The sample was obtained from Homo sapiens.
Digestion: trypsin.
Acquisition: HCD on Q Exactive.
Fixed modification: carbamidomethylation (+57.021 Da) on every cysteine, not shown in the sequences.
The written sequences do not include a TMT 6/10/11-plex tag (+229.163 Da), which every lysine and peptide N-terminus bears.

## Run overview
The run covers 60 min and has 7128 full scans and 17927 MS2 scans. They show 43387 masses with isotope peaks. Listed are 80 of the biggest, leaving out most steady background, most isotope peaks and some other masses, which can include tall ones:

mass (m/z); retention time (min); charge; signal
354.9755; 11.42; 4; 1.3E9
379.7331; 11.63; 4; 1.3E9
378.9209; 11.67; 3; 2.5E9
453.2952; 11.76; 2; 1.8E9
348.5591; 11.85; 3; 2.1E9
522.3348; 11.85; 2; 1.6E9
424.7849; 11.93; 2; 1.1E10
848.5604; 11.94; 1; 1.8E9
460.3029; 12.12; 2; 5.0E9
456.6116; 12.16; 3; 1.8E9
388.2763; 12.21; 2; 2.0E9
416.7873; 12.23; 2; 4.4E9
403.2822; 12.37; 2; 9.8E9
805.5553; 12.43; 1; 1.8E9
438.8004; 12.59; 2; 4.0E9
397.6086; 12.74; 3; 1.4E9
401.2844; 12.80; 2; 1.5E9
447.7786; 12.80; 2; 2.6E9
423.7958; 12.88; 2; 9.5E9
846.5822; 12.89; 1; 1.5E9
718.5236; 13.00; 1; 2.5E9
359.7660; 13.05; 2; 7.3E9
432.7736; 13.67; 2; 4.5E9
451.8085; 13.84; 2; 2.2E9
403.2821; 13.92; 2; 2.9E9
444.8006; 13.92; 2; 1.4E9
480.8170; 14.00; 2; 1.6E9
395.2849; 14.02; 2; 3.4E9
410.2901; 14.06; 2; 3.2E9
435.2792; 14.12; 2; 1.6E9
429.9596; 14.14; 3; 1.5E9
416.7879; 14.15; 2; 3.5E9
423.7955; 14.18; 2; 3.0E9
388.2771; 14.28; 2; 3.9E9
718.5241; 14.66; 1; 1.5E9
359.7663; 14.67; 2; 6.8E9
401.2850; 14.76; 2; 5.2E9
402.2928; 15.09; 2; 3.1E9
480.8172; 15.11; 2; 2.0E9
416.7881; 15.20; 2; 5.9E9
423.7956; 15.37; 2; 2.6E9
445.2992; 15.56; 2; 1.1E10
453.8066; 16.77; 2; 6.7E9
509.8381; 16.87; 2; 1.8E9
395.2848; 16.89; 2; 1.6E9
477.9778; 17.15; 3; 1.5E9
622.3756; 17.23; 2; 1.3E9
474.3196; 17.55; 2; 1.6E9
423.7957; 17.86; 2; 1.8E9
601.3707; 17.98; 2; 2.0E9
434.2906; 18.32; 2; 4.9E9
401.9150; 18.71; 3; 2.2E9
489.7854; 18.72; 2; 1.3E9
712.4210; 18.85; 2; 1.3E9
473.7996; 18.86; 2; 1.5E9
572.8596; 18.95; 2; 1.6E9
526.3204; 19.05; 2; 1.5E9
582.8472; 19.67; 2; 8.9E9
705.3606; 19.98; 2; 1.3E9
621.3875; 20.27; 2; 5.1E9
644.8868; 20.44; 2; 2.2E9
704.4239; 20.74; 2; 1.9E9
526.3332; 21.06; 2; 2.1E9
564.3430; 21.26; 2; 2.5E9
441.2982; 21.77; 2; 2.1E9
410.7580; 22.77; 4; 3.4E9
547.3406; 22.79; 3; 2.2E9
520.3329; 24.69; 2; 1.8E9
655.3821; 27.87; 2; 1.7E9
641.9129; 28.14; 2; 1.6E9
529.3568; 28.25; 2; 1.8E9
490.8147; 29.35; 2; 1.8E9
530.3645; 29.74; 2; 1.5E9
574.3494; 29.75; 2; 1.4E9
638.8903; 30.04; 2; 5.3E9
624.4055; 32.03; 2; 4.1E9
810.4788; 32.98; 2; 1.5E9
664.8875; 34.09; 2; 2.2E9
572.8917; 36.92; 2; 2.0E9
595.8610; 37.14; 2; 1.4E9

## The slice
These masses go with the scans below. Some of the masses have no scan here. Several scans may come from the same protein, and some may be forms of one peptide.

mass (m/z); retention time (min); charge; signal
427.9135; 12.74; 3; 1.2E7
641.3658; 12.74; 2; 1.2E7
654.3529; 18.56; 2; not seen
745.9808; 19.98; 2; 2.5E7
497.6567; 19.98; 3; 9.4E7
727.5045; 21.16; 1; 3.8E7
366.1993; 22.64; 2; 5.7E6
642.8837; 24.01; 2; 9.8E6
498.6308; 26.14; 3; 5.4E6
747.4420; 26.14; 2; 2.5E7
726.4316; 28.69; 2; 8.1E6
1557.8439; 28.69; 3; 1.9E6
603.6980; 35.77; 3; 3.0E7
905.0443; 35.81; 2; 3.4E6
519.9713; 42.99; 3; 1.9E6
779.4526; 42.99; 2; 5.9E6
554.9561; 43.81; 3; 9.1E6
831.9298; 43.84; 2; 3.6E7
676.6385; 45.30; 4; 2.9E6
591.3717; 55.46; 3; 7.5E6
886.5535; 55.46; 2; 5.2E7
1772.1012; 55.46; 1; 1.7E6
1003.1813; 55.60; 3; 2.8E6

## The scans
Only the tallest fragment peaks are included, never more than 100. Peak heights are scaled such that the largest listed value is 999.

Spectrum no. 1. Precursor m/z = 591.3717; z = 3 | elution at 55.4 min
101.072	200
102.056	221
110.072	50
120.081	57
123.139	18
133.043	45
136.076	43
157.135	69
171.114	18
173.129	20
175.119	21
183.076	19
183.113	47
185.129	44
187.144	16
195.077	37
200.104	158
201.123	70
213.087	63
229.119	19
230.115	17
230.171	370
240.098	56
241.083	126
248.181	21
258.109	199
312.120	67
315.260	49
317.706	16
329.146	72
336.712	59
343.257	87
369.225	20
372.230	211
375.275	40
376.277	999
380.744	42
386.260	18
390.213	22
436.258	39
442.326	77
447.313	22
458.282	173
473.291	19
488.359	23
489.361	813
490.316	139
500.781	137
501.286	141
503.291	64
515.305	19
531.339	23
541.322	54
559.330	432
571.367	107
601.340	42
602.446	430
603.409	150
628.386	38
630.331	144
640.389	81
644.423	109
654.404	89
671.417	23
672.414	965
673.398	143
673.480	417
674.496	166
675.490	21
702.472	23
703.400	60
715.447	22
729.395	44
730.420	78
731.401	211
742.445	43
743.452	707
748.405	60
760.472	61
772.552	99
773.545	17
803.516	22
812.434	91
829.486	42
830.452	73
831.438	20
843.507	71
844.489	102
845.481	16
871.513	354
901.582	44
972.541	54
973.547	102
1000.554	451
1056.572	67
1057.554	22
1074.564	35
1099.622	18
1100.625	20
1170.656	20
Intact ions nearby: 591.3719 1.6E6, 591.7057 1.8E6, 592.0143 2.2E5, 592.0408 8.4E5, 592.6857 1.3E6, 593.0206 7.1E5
ID: LDTLAQEVALLK, probability 99%
Protein: Tetranectin (CLEC3B, P05452)
Peak labels: 101.072 imm(Q) | 102.056 imm(E) | 157.135 internal-LA-28 | 171.114 internal-VA | 185.129 internal-LA | 200.104 internal-AQ | 201.123 internal-EV-28 | 229.119 internal-EV | 230.115 internal-QE-28 | 230.171 cleaved tag | 240.098 internal-QE-18 | 258.109 internal-QE | 315.260 a1 | 329.146 internal-AQE | 343.257 b1 | 376.277 y1 | 458.282 b2 | 489.361 y2 | 531.339 a3 | 541.322 b3-18 | 559.330 b3 | 602.446 y3 | 644.423 a4 | 654.404 b4-18 | 672.414 b4 | 673.480 y4 | 743.452 b5 | 772.552 y5 | 871.513 b6 | 1000.554 b7 | 1099.622 b8 | 1100.625 b8 13C | 1170.656 b9
Likely co-fragmented peptide: GVDEVTIVNILTNR/3 at m/z 591.35, with 175.119 y1 | 386.260 b2 | 390.213 y3 | 501.286 b3 | 503.291 y4 | 630.331 b4 | 729.395 b5 | 730.420 y6 | 829.486 y7 | 830.452 b6

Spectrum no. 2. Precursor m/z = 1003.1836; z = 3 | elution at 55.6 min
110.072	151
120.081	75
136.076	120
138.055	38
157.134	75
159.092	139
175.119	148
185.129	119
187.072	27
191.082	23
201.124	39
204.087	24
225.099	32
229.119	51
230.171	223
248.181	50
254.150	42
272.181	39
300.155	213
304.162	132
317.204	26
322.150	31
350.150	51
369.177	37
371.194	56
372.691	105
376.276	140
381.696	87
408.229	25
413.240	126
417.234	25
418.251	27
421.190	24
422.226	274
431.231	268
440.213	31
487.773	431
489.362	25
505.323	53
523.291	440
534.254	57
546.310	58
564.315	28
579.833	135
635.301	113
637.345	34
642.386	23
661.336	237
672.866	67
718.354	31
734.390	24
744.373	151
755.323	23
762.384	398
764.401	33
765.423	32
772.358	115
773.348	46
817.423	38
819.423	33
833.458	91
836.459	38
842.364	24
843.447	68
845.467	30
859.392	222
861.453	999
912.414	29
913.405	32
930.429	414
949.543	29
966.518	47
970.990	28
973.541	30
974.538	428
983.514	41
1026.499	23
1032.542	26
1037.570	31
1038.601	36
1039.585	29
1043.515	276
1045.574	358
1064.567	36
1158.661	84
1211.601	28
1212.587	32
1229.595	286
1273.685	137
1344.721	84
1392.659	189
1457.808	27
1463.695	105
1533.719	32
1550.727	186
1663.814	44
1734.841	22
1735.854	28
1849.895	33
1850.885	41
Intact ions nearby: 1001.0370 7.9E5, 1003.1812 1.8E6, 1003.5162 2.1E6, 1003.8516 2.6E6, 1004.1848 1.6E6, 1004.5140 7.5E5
ID: STQDTVIALDALSAYWIASHTTEER, probability 99%
Protein: Complement C4-B (C4B, P0C0L5) (or a close relative)
Peak labels: 110.072 imm(H) | 136.076 imm(Y) | 157.134 internal-IA-28 | 159.092 imm(W) | 175.119 y1 | 185.129 internal-IA | 187.072 internal-DA | 201.124 internal-TV | 225.099 internal-SH | 229.119 internal-LD | 230.171 cleaved tag | 300.155 internal-ALD | 304.162 y2 | 317.204 b1 | 350.150 internal-YW | 371.194 internal-ALDA | 413.240 internal-IALD | 418.251 b2 | 421.190 y7-18^2 | 534.254 y4 | 546.310 b3 | 635.301 y5 | 661.336 b4 | 734.390 a5 | 744.373 b5-18 | 762.384 b5 | 772.358 y6 | 833.458 a6 | 842.364 y7-17 | 843.447 b6-18 | 859.392 y7 | 861.453 b6 | 912.414 y8-18 | 913.405 y8-17 | 930.429 y8 | 974.538 b7 | 1043.515 y9 | 1045.574 b8 | 1158.661 b9 | 1229.595 y10 | 1273.685 b10 | 1344.721 b11 | 1392.659 y11 | 1457.808 b12 | 1463.695 y12 | 1550.727 y13 | 1663.814 y14 | 1734.841 y15 | 1735.854 y15 13C

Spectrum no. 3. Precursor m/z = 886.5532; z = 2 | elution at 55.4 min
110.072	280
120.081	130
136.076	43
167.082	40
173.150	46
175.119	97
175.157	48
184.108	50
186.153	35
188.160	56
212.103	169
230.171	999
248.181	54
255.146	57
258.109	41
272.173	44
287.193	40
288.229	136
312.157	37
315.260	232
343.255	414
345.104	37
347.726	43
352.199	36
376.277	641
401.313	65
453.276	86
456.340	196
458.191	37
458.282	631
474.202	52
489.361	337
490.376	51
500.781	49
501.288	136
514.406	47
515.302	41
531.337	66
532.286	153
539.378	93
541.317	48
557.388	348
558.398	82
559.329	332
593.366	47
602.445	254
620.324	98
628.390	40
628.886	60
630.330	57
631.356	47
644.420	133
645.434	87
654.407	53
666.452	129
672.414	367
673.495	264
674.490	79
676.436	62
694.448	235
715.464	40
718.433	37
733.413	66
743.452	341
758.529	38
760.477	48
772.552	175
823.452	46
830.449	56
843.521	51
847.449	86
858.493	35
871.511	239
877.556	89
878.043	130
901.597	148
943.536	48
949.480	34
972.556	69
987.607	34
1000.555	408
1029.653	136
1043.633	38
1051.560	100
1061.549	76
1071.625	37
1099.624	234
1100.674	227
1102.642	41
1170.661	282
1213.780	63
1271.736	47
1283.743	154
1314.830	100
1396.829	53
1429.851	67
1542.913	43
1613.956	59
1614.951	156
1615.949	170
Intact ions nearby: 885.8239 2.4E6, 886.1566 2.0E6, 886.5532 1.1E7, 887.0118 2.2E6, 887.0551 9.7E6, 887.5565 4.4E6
Same neutral mass as scan 1, at another charge and at about the same time. Recurring here: scan 1's b6, b7, b8, b9, y1, y2, y3 and y5.
ID: LDTLAQEVALLK, probability 99%
Protein: Tetranectin (CLEC3B, P05452)
Peak labels: 230.171 cleaved tag | 258.109 internal-QE | 315.260 a1 | 343.255 b1 | 376.277 y1 | 458.282 b2 | 489.361 y2 | 531.337 a3 | 541.317 b3-18 | 559.329 b3 | 602.445 y3 | 644.420 a4 | 654.407 b4-18 | 672.414 b4 | 743.452 b5 | 772.552 y5 | 843.521 a6 | 871.511 b6 | 877.556 precursor-18^2 | 878.043 precursor-17^2 | 901.597 y6 | 972.556 a7 | 1000.555 b7 | 1029.653 y7 | 1071.625 a8 | 1099.624 b8 | 1170.661 b9 | 1213.780 y9 | 1283.743 b10 | 1314.830 y10 | 1396.829 b11 | 1429.851 y11
Likely co-fragmented peptide: GVDEVTIVNILTNR/2 at m/z 886.52, with 175.119 y1 | 501.288 b3 | 630.330 b4 | 830.449 b6 | 943.536 b7 | 1271.736 y11

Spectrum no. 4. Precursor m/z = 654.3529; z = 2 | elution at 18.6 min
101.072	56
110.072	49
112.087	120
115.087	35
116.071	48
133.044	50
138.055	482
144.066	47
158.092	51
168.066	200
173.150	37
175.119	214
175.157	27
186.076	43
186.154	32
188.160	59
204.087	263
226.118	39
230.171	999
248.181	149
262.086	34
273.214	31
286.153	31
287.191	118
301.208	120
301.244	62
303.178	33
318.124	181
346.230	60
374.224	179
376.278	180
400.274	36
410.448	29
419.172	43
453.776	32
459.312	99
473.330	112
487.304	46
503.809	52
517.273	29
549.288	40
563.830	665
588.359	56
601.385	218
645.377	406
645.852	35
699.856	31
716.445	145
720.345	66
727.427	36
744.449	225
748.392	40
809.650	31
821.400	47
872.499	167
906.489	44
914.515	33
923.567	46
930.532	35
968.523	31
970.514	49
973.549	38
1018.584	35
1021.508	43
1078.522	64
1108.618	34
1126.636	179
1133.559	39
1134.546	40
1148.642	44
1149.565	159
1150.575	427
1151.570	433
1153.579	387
ID: GSLTGVQTCR, probability 99%
Protein: Endosialin (CD248, Q9HCU0)
Peak labels: 101.072 imm(Q) | 112.087 imm(R-17) | 133.044 imm(C(cam)) | 158.092 y1-17 | 175.119 y1 | 230.171 cleaved tag | 287.191 b1 | 318.124 y2-17 | 346.230 a2 | 374.224 b2 | 419.172 y3-17 | 459.312 a3 | 487.304 b3 | 588.359 b4 | 645.377 b5 | 716.445 a6 | 720.345 y6 | 744.449 b6 | 821.400 y7 | 872.499 b7 | 973.549 b8 | 1021.508 y9

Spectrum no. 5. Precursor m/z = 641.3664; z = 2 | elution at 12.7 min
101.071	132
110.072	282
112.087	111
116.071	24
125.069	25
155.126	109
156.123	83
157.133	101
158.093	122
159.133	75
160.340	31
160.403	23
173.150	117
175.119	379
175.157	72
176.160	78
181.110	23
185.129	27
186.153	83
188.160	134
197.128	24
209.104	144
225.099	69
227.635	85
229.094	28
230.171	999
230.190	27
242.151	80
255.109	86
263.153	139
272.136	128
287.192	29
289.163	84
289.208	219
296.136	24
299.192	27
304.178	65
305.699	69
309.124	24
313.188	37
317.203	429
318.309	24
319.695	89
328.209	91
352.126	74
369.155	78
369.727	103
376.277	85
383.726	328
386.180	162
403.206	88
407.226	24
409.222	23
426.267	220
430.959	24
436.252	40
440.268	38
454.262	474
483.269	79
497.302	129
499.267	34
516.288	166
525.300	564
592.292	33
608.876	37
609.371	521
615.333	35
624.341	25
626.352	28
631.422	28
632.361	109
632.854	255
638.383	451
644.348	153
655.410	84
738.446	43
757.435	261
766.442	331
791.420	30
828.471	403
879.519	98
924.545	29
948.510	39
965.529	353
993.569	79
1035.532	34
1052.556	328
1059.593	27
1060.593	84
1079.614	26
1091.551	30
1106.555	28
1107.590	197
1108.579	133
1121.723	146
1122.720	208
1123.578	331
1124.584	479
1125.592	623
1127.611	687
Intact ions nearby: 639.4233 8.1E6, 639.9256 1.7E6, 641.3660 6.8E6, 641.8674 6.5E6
ID: SHALQLNNR, probability 99%
Protein: Complement C4-B (C4B, P0C0L5) (or a close relative)
Peak labels: 101.071 imm(Q) | 110.072 imm(H) | 112.087 imm(R-17) | 157.133 internal-AL-28 | 158.093 y1-17 | 175.119 y1 | 181.110 internal-HA-28 | 185.129 internal-AL | 209.104 internal-HA | 229.094 internal-NN | 230.171 cleaved tag | 242.151 internal-LQ | 272.136 y2-17 | 289.163 y2 | 289.208 a1 | 313.188 internal-ALQ | 317.203 b1 | 319.695 b4^2 | 383.726 b5^2 | 386.180 y3-17 | 403.206 y3 | 426.267 a2 | 436.252 b2-18 | 440.268 b6^2 | 454.262 b2 | 483.269 y8^2 | 497.302 a3 | 499.267 y4-17 | 516.288 y4 | 525.300 b3 | 632.361 precursor-18^2 | 632.854 precursor-17^2 | 638.383 b4 | 644.348 y5 | 738.446 a5 | 757.435 y6 | 766.442 b5 | 828.471 y7 | 879.519 b6 | 948.510 y8-17 | 965.529 y8 | 993.569 b7

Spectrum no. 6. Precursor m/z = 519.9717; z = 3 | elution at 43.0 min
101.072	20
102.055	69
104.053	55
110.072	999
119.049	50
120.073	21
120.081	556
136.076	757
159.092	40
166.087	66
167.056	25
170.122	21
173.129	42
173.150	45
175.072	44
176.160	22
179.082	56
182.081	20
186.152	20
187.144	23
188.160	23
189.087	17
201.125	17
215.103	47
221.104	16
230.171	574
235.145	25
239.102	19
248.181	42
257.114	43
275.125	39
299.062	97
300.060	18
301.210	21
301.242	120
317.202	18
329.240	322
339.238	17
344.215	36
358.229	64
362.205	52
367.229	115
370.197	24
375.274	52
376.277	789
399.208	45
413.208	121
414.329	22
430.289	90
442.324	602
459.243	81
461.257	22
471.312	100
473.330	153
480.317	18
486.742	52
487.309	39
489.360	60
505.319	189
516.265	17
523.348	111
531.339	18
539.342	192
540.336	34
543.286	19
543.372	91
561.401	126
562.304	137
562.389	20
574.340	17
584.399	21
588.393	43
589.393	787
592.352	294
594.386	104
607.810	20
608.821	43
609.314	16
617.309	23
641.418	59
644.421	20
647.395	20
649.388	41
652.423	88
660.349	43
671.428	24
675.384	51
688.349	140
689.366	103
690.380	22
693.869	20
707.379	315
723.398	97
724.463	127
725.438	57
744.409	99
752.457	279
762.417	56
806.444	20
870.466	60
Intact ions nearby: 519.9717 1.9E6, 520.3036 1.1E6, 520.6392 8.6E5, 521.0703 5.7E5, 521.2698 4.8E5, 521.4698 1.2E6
ID: VLFYVDSEK, probability 99%
Protein: Complement component C7 (C7, P10643)
Peak labels: 102.055 imm(E) | 120.081 imm(F) | 136.076 imm(Y) | 215.103 internal-VD | 230.171 cleaved tag | 301.242 a1 | 329.240 b1 | 376.277 y1 | 414.329 a2 | 442.324 b2 | 487.309 y2-18 | 505.319 y2 | 561.401 a3 | 574.340 y3-18 | 589.393 b3 | 592.352 y3 | 689.366 y4-18 | 707.379 y4 | 724.463 a4 | 752.457 b4 | 806.444 y5

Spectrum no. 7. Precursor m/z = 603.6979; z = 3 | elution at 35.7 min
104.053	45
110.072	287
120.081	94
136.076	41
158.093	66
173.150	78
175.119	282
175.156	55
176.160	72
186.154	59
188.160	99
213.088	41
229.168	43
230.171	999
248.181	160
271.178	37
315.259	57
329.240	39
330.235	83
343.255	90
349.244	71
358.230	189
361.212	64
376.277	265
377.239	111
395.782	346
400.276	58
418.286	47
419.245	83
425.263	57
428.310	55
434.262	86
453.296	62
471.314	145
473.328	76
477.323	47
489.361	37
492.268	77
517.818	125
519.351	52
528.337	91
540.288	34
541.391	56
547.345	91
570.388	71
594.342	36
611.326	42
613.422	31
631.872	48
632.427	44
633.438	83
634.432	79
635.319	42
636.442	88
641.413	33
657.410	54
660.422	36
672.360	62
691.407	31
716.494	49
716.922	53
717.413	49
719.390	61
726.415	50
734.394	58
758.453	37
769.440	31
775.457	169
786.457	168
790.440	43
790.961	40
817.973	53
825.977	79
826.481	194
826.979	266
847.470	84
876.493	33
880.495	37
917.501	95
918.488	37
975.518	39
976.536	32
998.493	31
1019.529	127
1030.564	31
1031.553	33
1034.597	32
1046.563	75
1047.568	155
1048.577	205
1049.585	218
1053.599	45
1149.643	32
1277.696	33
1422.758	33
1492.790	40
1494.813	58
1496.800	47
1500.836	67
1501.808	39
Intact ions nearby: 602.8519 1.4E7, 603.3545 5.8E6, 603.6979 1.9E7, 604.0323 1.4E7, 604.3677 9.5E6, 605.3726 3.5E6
ID: FGLLDEDGKK, probability 99%
Protein: Complement C4-B (C4B, P0C0L5) (or a close relative)
Peak labels: 120.081 imm(F) | 230.171 cleaved tag | 349.244 a1 | 376.277 y1 | 377.239 b1 | 395.782 y3^2 | 434.262 b2 | 453.296 y4^2 | 517.818 y5^2 | 519.351 a3 | 547.345 b3 | 631.872 y7^2 | 716.922 y9^2 | 717.413 b9^2 | 775.457 b5 | 1019.529 b7

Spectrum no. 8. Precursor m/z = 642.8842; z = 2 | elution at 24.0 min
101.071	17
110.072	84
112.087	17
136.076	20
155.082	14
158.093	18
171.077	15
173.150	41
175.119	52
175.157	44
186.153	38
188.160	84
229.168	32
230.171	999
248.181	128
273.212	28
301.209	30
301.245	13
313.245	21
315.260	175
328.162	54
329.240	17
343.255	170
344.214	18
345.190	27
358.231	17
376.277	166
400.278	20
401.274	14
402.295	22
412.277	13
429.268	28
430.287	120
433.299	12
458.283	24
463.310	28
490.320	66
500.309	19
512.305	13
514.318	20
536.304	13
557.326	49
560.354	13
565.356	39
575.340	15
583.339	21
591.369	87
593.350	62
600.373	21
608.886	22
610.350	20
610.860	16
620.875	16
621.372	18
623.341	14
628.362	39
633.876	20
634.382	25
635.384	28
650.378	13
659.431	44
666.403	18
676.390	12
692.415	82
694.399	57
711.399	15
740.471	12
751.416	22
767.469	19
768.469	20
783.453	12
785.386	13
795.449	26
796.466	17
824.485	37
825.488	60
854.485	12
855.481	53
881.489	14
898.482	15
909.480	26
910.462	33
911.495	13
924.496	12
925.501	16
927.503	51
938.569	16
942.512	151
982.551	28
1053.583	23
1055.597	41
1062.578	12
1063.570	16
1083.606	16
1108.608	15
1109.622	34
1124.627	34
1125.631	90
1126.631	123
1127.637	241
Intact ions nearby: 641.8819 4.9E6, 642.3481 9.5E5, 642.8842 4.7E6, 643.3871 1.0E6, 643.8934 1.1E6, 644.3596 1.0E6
ID: ISYTTNK, probability 99%
Protein: Cell division control protein 42 homolog (CDC42, P60953)
Peak labels: 136.076 imm(Y) | 230.171 cleaved tag | 315.260 a1 | 343.255 b1 | 376.277 y1 | 402.295 a2 | 412.277 b2-18 | 430.287 b2 | 490.320 y2 | 565.356 a3 | 575.340 b3-18 | 591.369 y3 | 593.350 b3 | 633.876 precursor-18^2 | 634.382 precursor-18^2 13C | 666.403 a4 | 676.390 b4-18 | 692.415 y4 | 694.399 b4 | 795.449 b5 | 855.481 y5 | 924.496 y6-18 | 942.512 y6

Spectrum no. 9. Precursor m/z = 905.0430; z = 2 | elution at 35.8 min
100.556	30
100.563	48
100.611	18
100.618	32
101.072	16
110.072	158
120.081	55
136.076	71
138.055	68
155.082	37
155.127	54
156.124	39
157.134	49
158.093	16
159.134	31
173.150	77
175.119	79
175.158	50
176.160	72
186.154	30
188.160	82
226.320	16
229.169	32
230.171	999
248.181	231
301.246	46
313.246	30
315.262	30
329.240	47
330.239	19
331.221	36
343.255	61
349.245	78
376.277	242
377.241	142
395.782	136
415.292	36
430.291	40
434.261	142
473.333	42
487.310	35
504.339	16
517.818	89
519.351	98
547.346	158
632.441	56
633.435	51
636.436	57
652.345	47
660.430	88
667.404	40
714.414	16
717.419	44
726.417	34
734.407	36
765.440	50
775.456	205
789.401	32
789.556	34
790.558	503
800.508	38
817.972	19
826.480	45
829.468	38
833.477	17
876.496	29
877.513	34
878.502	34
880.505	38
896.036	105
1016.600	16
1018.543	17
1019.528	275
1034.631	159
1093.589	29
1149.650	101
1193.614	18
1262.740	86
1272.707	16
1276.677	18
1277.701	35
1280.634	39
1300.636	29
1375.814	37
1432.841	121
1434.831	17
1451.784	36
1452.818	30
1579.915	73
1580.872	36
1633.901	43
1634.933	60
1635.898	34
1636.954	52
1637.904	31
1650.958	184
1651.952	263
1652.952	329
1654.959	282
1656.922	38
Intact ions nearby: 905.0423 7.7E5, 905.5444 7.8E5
Same neutral mass as scan 7, at another charge and at about the same time. Shared peaks include that scan's b1, b2, b3, b5, b7, b9^2, y1 and y5^2.
ID: FGLLDEDGKK, probability 99%
Protein: Complement C4-B (C4B, P0C0L5) (or a close relative)
Peak labels: 120.081 imm(F) | 230.171 cleaved tag | 349.245 a1 | 376.277 y1 | 377.241 b1 | 434.261 b2 | 517.818 y5^2 | 519.351 a3 | 547.346 b3 | 660.430 b4 | 717.419 b9^2 | 775.456 b5 | 790.558 y3 | 896.036 precursor-18^2 | 1019.528 b7 | 1034.631 y5 | 1149.650 y6 | 1262.740 y7 | 1375.814 y8 | 1432.841 y9

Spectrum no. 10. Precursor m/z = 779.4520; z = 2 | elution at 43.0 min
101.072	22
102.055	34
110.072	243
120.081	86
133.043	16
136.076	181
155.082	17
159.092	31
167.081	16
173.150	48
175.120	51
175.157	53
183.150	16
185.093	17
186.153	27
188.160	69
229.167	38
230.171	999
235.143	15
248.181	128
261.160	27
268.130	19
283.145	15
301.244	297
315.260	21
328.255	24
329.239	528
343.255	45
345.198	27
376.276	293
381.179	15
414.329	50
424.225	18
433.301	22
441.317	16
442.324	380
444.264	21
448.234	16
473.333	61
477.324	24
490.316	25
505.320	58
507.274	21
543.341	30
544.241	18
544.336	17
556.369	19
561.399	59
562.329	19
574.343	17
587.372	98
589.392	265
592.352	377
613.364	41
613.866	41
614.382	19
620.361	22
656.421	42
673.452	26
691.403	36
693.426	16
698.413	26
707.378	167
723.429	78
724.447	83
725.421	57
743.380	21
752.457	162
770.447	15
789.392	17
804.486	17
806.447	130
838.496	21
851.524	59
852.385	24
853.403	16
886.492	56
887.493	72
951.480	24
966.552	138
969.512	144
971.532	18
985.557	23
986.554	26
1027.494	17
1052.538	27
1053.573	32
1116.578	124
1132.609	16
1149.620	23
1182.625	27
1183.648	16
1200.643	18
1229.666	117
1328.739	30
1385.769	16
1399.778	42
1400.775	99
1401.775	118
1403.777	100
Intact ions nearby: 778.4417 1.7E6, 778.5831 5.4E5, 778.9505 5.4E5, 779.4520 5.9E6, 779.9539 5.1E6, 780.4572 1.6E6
Same neutral mass as scan 6, in a different charge state and at about the same time. Shared peaks include that scan's b2, b3, b4, y1, y2, y3, y4 and y5.
ID: VLFYVDSEK, probability 99%
Protein: Complement component C7 (C7, P10643)
Peak labels: 102.055 imm(E) | 120.081 imm(F) | 136.076 imm(Y) | 230.171 cleaved tag | 261.160 internal-LF | 301.244 a1 | 329.239 b1 | 376.276 y1 | 414.329 a2 | 424.225 internal-LFY | 442.324 b2 | 505.320 y2 | 561.399 a3 | 574.343 y3-18 | 589.392 b3 | 592.352 y3 | 707.378 y4 | 752.457 b4 | 770.447 precursor-18^2 | 806.447 y5 | 851.524 b5 | 966.552 b6 | 969.512 y6 | 1116.578 y7 | 1182.625 b8 | 1229.666 y8

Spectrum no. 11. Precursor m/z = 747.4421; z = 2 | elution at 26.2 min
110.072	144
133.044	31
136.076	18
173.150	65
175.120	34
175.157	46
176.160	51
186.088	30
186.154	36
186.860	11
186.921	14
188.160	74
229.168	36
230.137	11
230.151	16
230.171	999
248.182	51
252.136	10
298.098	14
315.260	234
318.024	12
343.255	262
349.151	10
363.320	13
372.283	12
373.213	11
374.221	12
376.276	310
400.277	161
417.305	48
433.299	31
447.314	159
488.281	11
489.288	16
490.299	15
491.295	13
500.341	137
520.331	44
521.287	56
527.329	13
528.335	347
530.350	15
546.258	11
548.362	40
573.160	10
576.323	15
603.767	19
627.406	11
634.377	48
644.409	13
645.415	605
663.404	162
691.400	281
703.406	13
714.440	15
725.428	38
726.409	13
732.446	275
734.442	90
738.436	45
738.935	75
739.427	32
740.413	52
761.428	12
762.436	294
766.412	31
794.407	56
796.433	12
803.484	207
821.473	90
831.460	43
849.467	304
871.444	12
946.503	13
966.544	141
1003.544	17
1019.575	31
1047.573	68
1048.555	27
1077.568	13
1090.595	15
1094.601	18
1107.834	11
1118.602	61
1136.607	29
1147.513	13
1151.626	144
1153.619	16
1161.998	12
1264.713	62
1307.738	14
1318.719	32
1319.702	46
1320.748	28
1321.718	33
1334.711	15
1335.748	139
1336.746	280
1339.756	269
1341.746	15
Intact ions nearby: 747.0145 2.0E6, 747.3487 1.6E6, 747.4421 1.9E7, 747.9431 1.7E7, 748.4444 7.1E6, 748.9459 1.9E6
ID: LGQYASPTAK, probability 99%
Protein: Complement C4-B (C4B, P0C0L5) (or a close relative)
Peak labels: 136.076 imm(Y) | 186.088 internal-GQ | 230.171 cleaved tag | 315.260 a1 | 343.255 b1 | 349.151 internal-GQY | 372.283 a2 | 376.276 y1 | 400.277 b2 | 447.314 y2 | 500.341 a3 | 528.335 b3 | 530.350 y3-18 | 548.362 y3 | 576.323 y9^2 | 627.406 y4-18 | 645.415 y4 | 663.404 a4 | 691.400 b4 | 714.440 y5-18 | 732.446 y5 | 734.442 a5 | 738.436 precursor-18^2 | 738.935 precursor-17^2 | 762.436 b5 | 803.484 y6 | 821.473 a6 | 831.460 b6-18 | 849.467 b6 | 966.544 y7 | 1019.575 a8 | 1047.573 b8 | 1094.601 y8 | 1118.602 b9 | 1151.626 y9

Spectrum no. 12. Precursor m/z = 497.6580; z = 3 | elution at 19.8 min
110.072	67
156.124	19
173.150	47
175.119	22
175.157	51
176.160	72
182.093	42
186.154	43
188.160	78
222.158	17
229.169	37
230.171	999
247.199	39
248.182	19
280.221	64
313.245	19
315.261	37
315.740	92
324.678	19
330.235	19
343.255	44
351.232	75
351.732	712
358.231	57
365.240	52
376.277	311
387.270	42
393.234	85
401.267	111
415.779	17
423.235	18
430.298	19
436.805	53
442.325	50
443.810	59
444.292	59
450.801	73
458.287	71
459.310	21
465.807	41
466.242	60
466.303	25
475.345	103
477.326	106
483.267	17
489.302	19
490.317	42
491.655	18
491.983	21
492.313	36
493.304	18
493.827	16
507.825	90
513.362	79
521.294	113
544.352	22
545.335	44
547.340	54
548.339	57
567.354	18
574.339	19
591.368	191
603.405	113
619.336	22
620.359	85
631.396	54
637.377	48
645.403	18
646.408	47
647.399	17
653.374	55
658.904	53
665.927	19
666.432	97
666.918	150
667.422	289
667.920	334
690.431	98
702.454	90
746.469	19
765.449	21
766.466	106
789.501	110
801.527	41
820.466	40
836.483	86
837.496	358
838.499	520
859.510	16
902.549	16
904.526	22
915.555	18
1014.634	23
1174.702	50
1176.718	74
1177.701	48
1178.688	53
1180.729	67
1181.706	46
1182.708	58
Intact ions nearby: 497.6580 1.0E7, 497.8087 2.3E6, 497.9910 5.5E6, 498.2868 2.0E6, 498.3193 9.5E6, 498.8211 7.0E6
ID: KDVVNTK, probability 99%
Protein: Tetranectin (CLEC3B, P05452)
Peak labels: 230.171 cleaved tag | 351.732 b2^2 | 376.277 y1 | 401.267 b3^2 | 450.801 b4^2 | 459.310 y2-18 | 477.326 y2 | 491.655 precursor-18^3 | 491.983 precursor-17^3 | 492.313 precursor-17^3 13C | 507.825 b5^2 | 574.339 y3-17 | 591.368 y3 | 690.431 y4 | 702.454 b2 | 789.501 y5 | 801.527 b3 | 904.526 y6 | 1014.634 b5

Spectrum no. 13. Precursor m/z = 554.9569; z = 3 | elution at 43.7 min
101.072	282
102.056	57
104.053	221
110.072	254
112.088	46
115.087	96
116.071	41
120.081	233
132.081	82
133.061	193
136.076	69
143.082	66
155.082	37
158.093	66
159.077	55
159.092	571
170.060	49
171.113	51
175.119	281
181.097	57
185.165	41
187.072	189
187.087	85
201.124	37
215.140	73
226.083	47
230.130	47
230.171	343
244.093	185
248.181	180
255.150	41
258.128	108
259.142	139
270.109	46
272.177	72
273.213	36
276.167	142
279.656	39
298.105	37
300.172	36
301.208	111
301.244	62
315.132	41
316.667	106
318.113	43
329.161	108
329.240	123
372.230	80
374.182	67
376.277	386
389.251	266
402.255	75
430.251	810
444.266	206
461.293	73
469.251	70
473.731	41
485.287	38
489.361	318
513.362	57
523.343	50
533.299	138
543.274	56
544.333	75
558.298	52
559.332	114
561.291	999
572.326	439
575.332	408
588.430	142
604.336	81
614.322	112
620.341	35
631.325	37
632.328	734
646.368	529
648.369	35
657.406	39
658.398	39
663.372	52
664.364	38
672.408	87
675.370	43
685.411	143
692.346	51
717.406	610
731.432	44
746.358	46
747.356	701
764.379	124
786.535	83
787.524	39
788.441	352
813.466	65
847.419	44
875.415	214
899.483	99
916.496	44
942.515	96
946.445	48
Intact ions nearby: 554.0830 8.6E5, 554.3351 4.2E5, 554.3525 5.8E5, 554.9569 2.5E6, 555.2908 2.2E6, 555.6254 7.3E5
ID: AEMADQAAAWLTR, probability 99%
Protein: Complement C4-B (C4B, P0C0L5)
Peak labels: 101.072 imm(Q) | 102.056 imm(E) | 104.053 imm(M) | 112.088 imm(R-17) | 115.087 internal-AA-28 | 143.082 internal-AA | 158.093 y1-17 | 159.077 internal-AD-28 | 159.092 imm(W) | 175.119 y1 | 187.072 internal-AD | 215.140 internal-LT | 230.171 cleaved tag | 244.093 internal-DQ | 259.142 y2-17 | 272.177 internal-WL-28 | 273.213 a1 | 276.167 y2 | 279.656 y4-17^2 | 300.172 internal-WL | 301.208 b1 | 315.132 internal-ADQ | 318.113 internal-MAD | 329.161 internal-AAW | 389.251 y3 | 402.255 a2 | 430.251 b2 | 533.299 a3 | 561.291 b3 | 575.332 y4 | 604.336 a4 | 614.322 b4-18 | 632.328 b4 | 646.368 y5 | 717.406 y6 | 747.356 b5 | 788.441 y7 | 847.419 a6 | 875.415 b6 | 899.483 y8-17 | 916.496 y8 | 946.445 b7

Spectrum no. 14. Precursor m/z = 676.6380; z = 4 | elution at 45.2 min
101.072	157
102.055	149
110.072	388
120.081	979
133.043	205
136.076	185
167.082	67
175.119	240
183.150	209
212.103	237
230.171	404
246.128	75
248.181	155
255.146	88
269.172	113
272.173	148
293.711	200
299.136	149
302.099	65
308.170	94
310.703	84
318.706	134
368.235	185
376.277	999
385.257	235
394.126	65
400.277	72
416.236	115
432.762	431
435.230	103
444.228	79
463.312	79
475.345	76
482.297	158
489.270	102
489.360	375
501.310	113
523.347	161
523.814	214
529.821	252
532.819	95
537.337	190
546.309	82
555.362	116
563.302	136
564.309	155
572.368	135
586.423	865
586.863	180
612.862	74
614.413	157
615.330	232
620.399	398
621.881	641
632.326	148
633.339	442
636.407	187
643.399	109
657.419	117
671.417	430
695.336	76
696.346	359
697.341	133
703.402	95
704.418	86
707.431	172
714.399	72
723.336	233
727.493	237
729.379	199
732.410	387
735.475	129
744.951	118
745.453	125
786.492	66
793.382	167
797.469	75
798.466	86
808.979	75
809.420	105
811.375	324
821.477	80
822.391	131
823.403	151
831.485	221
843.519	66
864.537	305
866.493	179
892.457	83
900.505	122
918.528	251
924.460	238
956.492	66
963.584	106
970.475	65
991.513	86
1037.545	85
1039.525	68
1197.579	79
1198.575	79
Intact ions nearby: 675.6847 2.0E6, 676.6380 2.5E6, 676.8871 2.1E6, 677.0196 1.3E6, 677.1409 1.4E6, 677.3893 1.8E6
ID: VTIALHHGLAVFQDEGAEPLK, probability 99%
Protein: Complement C4-B (C4B, P0C0L5) (or a close relative)
Peak labels: 101.072 imm(Q) | 102.055 imm(E) | 110.072 imm(H) | 120.081 imm(F) | 230.171 cleaved tag | 293.711 y3^2 | 302.099 internal-DEG | 308.170 internal-HGL | 376.277 y1 | 489.360 y2 | 501.310 b7^2 | 529.821 b8^2 | 614.413 b4 | 621.881 b10^2 | 671.417 b11^2 | 727.493 b5 | 744.951 b12^2 | 745.453 b12^2 13C | 786.492 y5 | 808.979 b13^2 | 843.519 y6 | 866.493 b14^2

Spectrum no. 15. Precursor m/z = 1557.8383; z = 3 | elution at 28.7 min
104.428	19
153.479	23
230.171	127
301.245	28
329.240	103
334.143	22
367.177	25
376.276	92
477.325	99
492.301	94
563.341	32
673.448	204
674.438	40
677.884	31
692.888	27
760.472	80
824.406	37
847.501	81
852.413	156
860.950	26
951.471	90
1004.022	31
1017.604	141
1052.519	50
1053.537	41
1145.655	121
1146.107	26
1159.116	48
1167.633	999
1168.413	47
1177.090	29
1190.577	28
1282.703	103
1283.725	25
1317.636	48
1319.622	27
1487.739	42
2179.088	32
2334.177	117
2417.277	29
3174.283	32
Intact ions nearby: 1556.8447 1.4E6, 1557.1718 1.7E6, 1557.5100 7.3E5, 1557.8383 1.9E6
ID: none found

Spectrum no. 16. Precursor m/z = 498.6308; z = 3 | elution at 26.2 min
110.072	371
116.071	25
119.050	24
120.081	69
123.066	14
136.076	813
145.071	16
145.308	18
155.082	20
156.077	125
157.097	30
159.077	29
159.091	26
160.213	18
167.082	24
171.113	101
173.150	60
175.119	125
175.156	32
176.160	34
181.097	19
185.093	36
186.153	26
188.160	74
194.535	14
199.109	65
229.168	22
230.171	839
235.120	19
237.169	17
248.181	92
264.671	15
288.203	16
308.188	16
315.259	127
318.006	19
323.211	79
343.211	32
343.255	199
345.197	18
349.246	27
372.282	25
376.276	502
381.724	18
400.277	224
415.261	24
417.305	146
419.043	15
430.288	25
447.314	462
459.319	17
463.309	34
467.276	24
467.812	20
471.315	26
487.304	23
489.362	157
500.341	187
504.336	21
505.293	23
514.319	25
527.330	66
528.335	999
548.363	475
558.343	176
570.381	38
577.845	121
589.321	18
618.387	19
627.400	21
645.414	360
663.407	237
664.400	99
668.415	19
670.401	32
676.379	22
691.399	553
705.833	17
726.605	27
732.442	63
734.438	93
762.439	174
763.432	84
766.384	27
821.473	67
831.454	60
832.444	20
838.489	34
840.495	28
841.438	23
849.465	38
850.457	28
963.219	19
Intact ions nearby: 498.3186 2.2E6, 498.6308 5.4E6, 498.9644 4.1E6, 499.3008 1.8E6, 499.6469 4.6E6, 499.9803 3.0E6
The same neutral mass as scan 11, at another charge and at about the same time. Recurring here: scan 11's b4, b5, b6, y1, y2, y3, y4 and y5.
ID: LGQYASPTAK, probability 99%
Protein: Complement C4-B (C4B, P0C0L5) (or a close relative)
Peak labels: 136.076 imm(Y) | 157.097 internal-SP-28 | 159.077 internal-AS | 167.082 internal-SP-18 | 171.113 internal-PT-28 | 181.097 internal-PT-18 | 185.093 internal-SP | 199.109 internal-PT | 230.171 cleaved tag | 315.259 a1 | 323.211 y4^2 | 343.255 b1 | 372.282 a2 | 376.276 y1 | 400.277 b2 | 430.288 y2-17 | 447.314 y2 | 500.341 a3 | 528.335 b3 | 548.363 y3 | 627.400 y4-18 | 645.414 y4 | 663.407 a4 | 691.399 b4 | 732.442 y5 | 734.438 a5 | 762.439 b5 | 821.473 a6 | 831.454 b6-18 | 832.444 b6-17 | 849.465 b6

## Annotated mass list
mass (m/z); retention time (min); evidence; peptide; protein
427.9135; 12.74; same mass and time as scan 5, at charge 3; SHALQLNNR; C4B (or a close relative)
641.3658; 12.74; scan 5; SHALQLNNR; C4B (or a close relative)
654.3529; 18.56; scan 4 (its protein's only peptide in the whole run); GSLTGVQTCR; CD248 (rests on one peptide)
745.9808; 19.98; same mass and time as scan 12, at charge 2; KDVVNTK; CLEC3B
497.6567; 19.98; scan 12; KDVVNTK; CLEC3B
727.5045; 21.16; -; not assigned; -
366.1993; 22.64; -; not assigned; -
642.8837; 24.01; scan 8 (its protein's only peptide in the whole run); ISYTTNK; CDC42 (rests on one peptide)
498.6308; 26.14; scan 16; LGQYASPTAK; C4B (or a close relative)
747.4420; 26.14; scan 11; LGQYASPTAK; C4B (or a close relative)
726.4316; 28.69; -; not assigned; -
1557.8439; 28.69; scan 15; not assigned; -
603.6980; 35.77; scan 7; FGLLDEDGKK; C4B (or a close relative)
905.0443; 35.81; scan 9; FGLLDEDGKK; C4B (or a close relative)
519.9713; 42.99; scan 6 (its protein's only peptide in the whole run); VLFYVDSEK; C7 (rests on one peptide)
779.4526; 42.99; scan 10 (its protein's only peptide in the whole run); VLFYVDSEK; C7 (rests on one peptide)
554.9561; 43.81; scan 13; AEMADQAAAWLTR; C4B
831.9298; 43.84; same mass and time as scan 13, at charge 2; AEMADQAAAWLTR; C4B
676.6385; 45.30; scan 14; VTIALHHGLAVFQDEGAEPLK; C4B (or a close relative)
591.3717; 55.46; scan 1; LDTLAQEVALLK; CLEC3B
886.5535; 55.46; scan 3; LDTLAQEVALLK; CLEC3B
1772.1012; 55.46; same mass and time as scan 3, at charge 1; LDTLAQEVALLK; CLEC3B
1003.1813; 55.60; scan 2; STQDTVIALDALSAYWIASHTTEER; C4B (or a close relative)

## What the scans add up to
- Scans 1, 3 and 12: 2 peptides of Tetranectin (CLEC3B, P05452). These scans cover residues 36-42 and 51-62 of its 202 residues.
- Scans 2, 5, 7, 9, 11, 13, 14 and 16: 6 peptides of Complement C4-B (C4B, P0C0L5). These scans cover residues 284-293, 691-700, 1145-1165, 1279-1291, 1301-1325 and 1341-1349 of its 1744 residues. 5 of the peptides could also come from a close relative.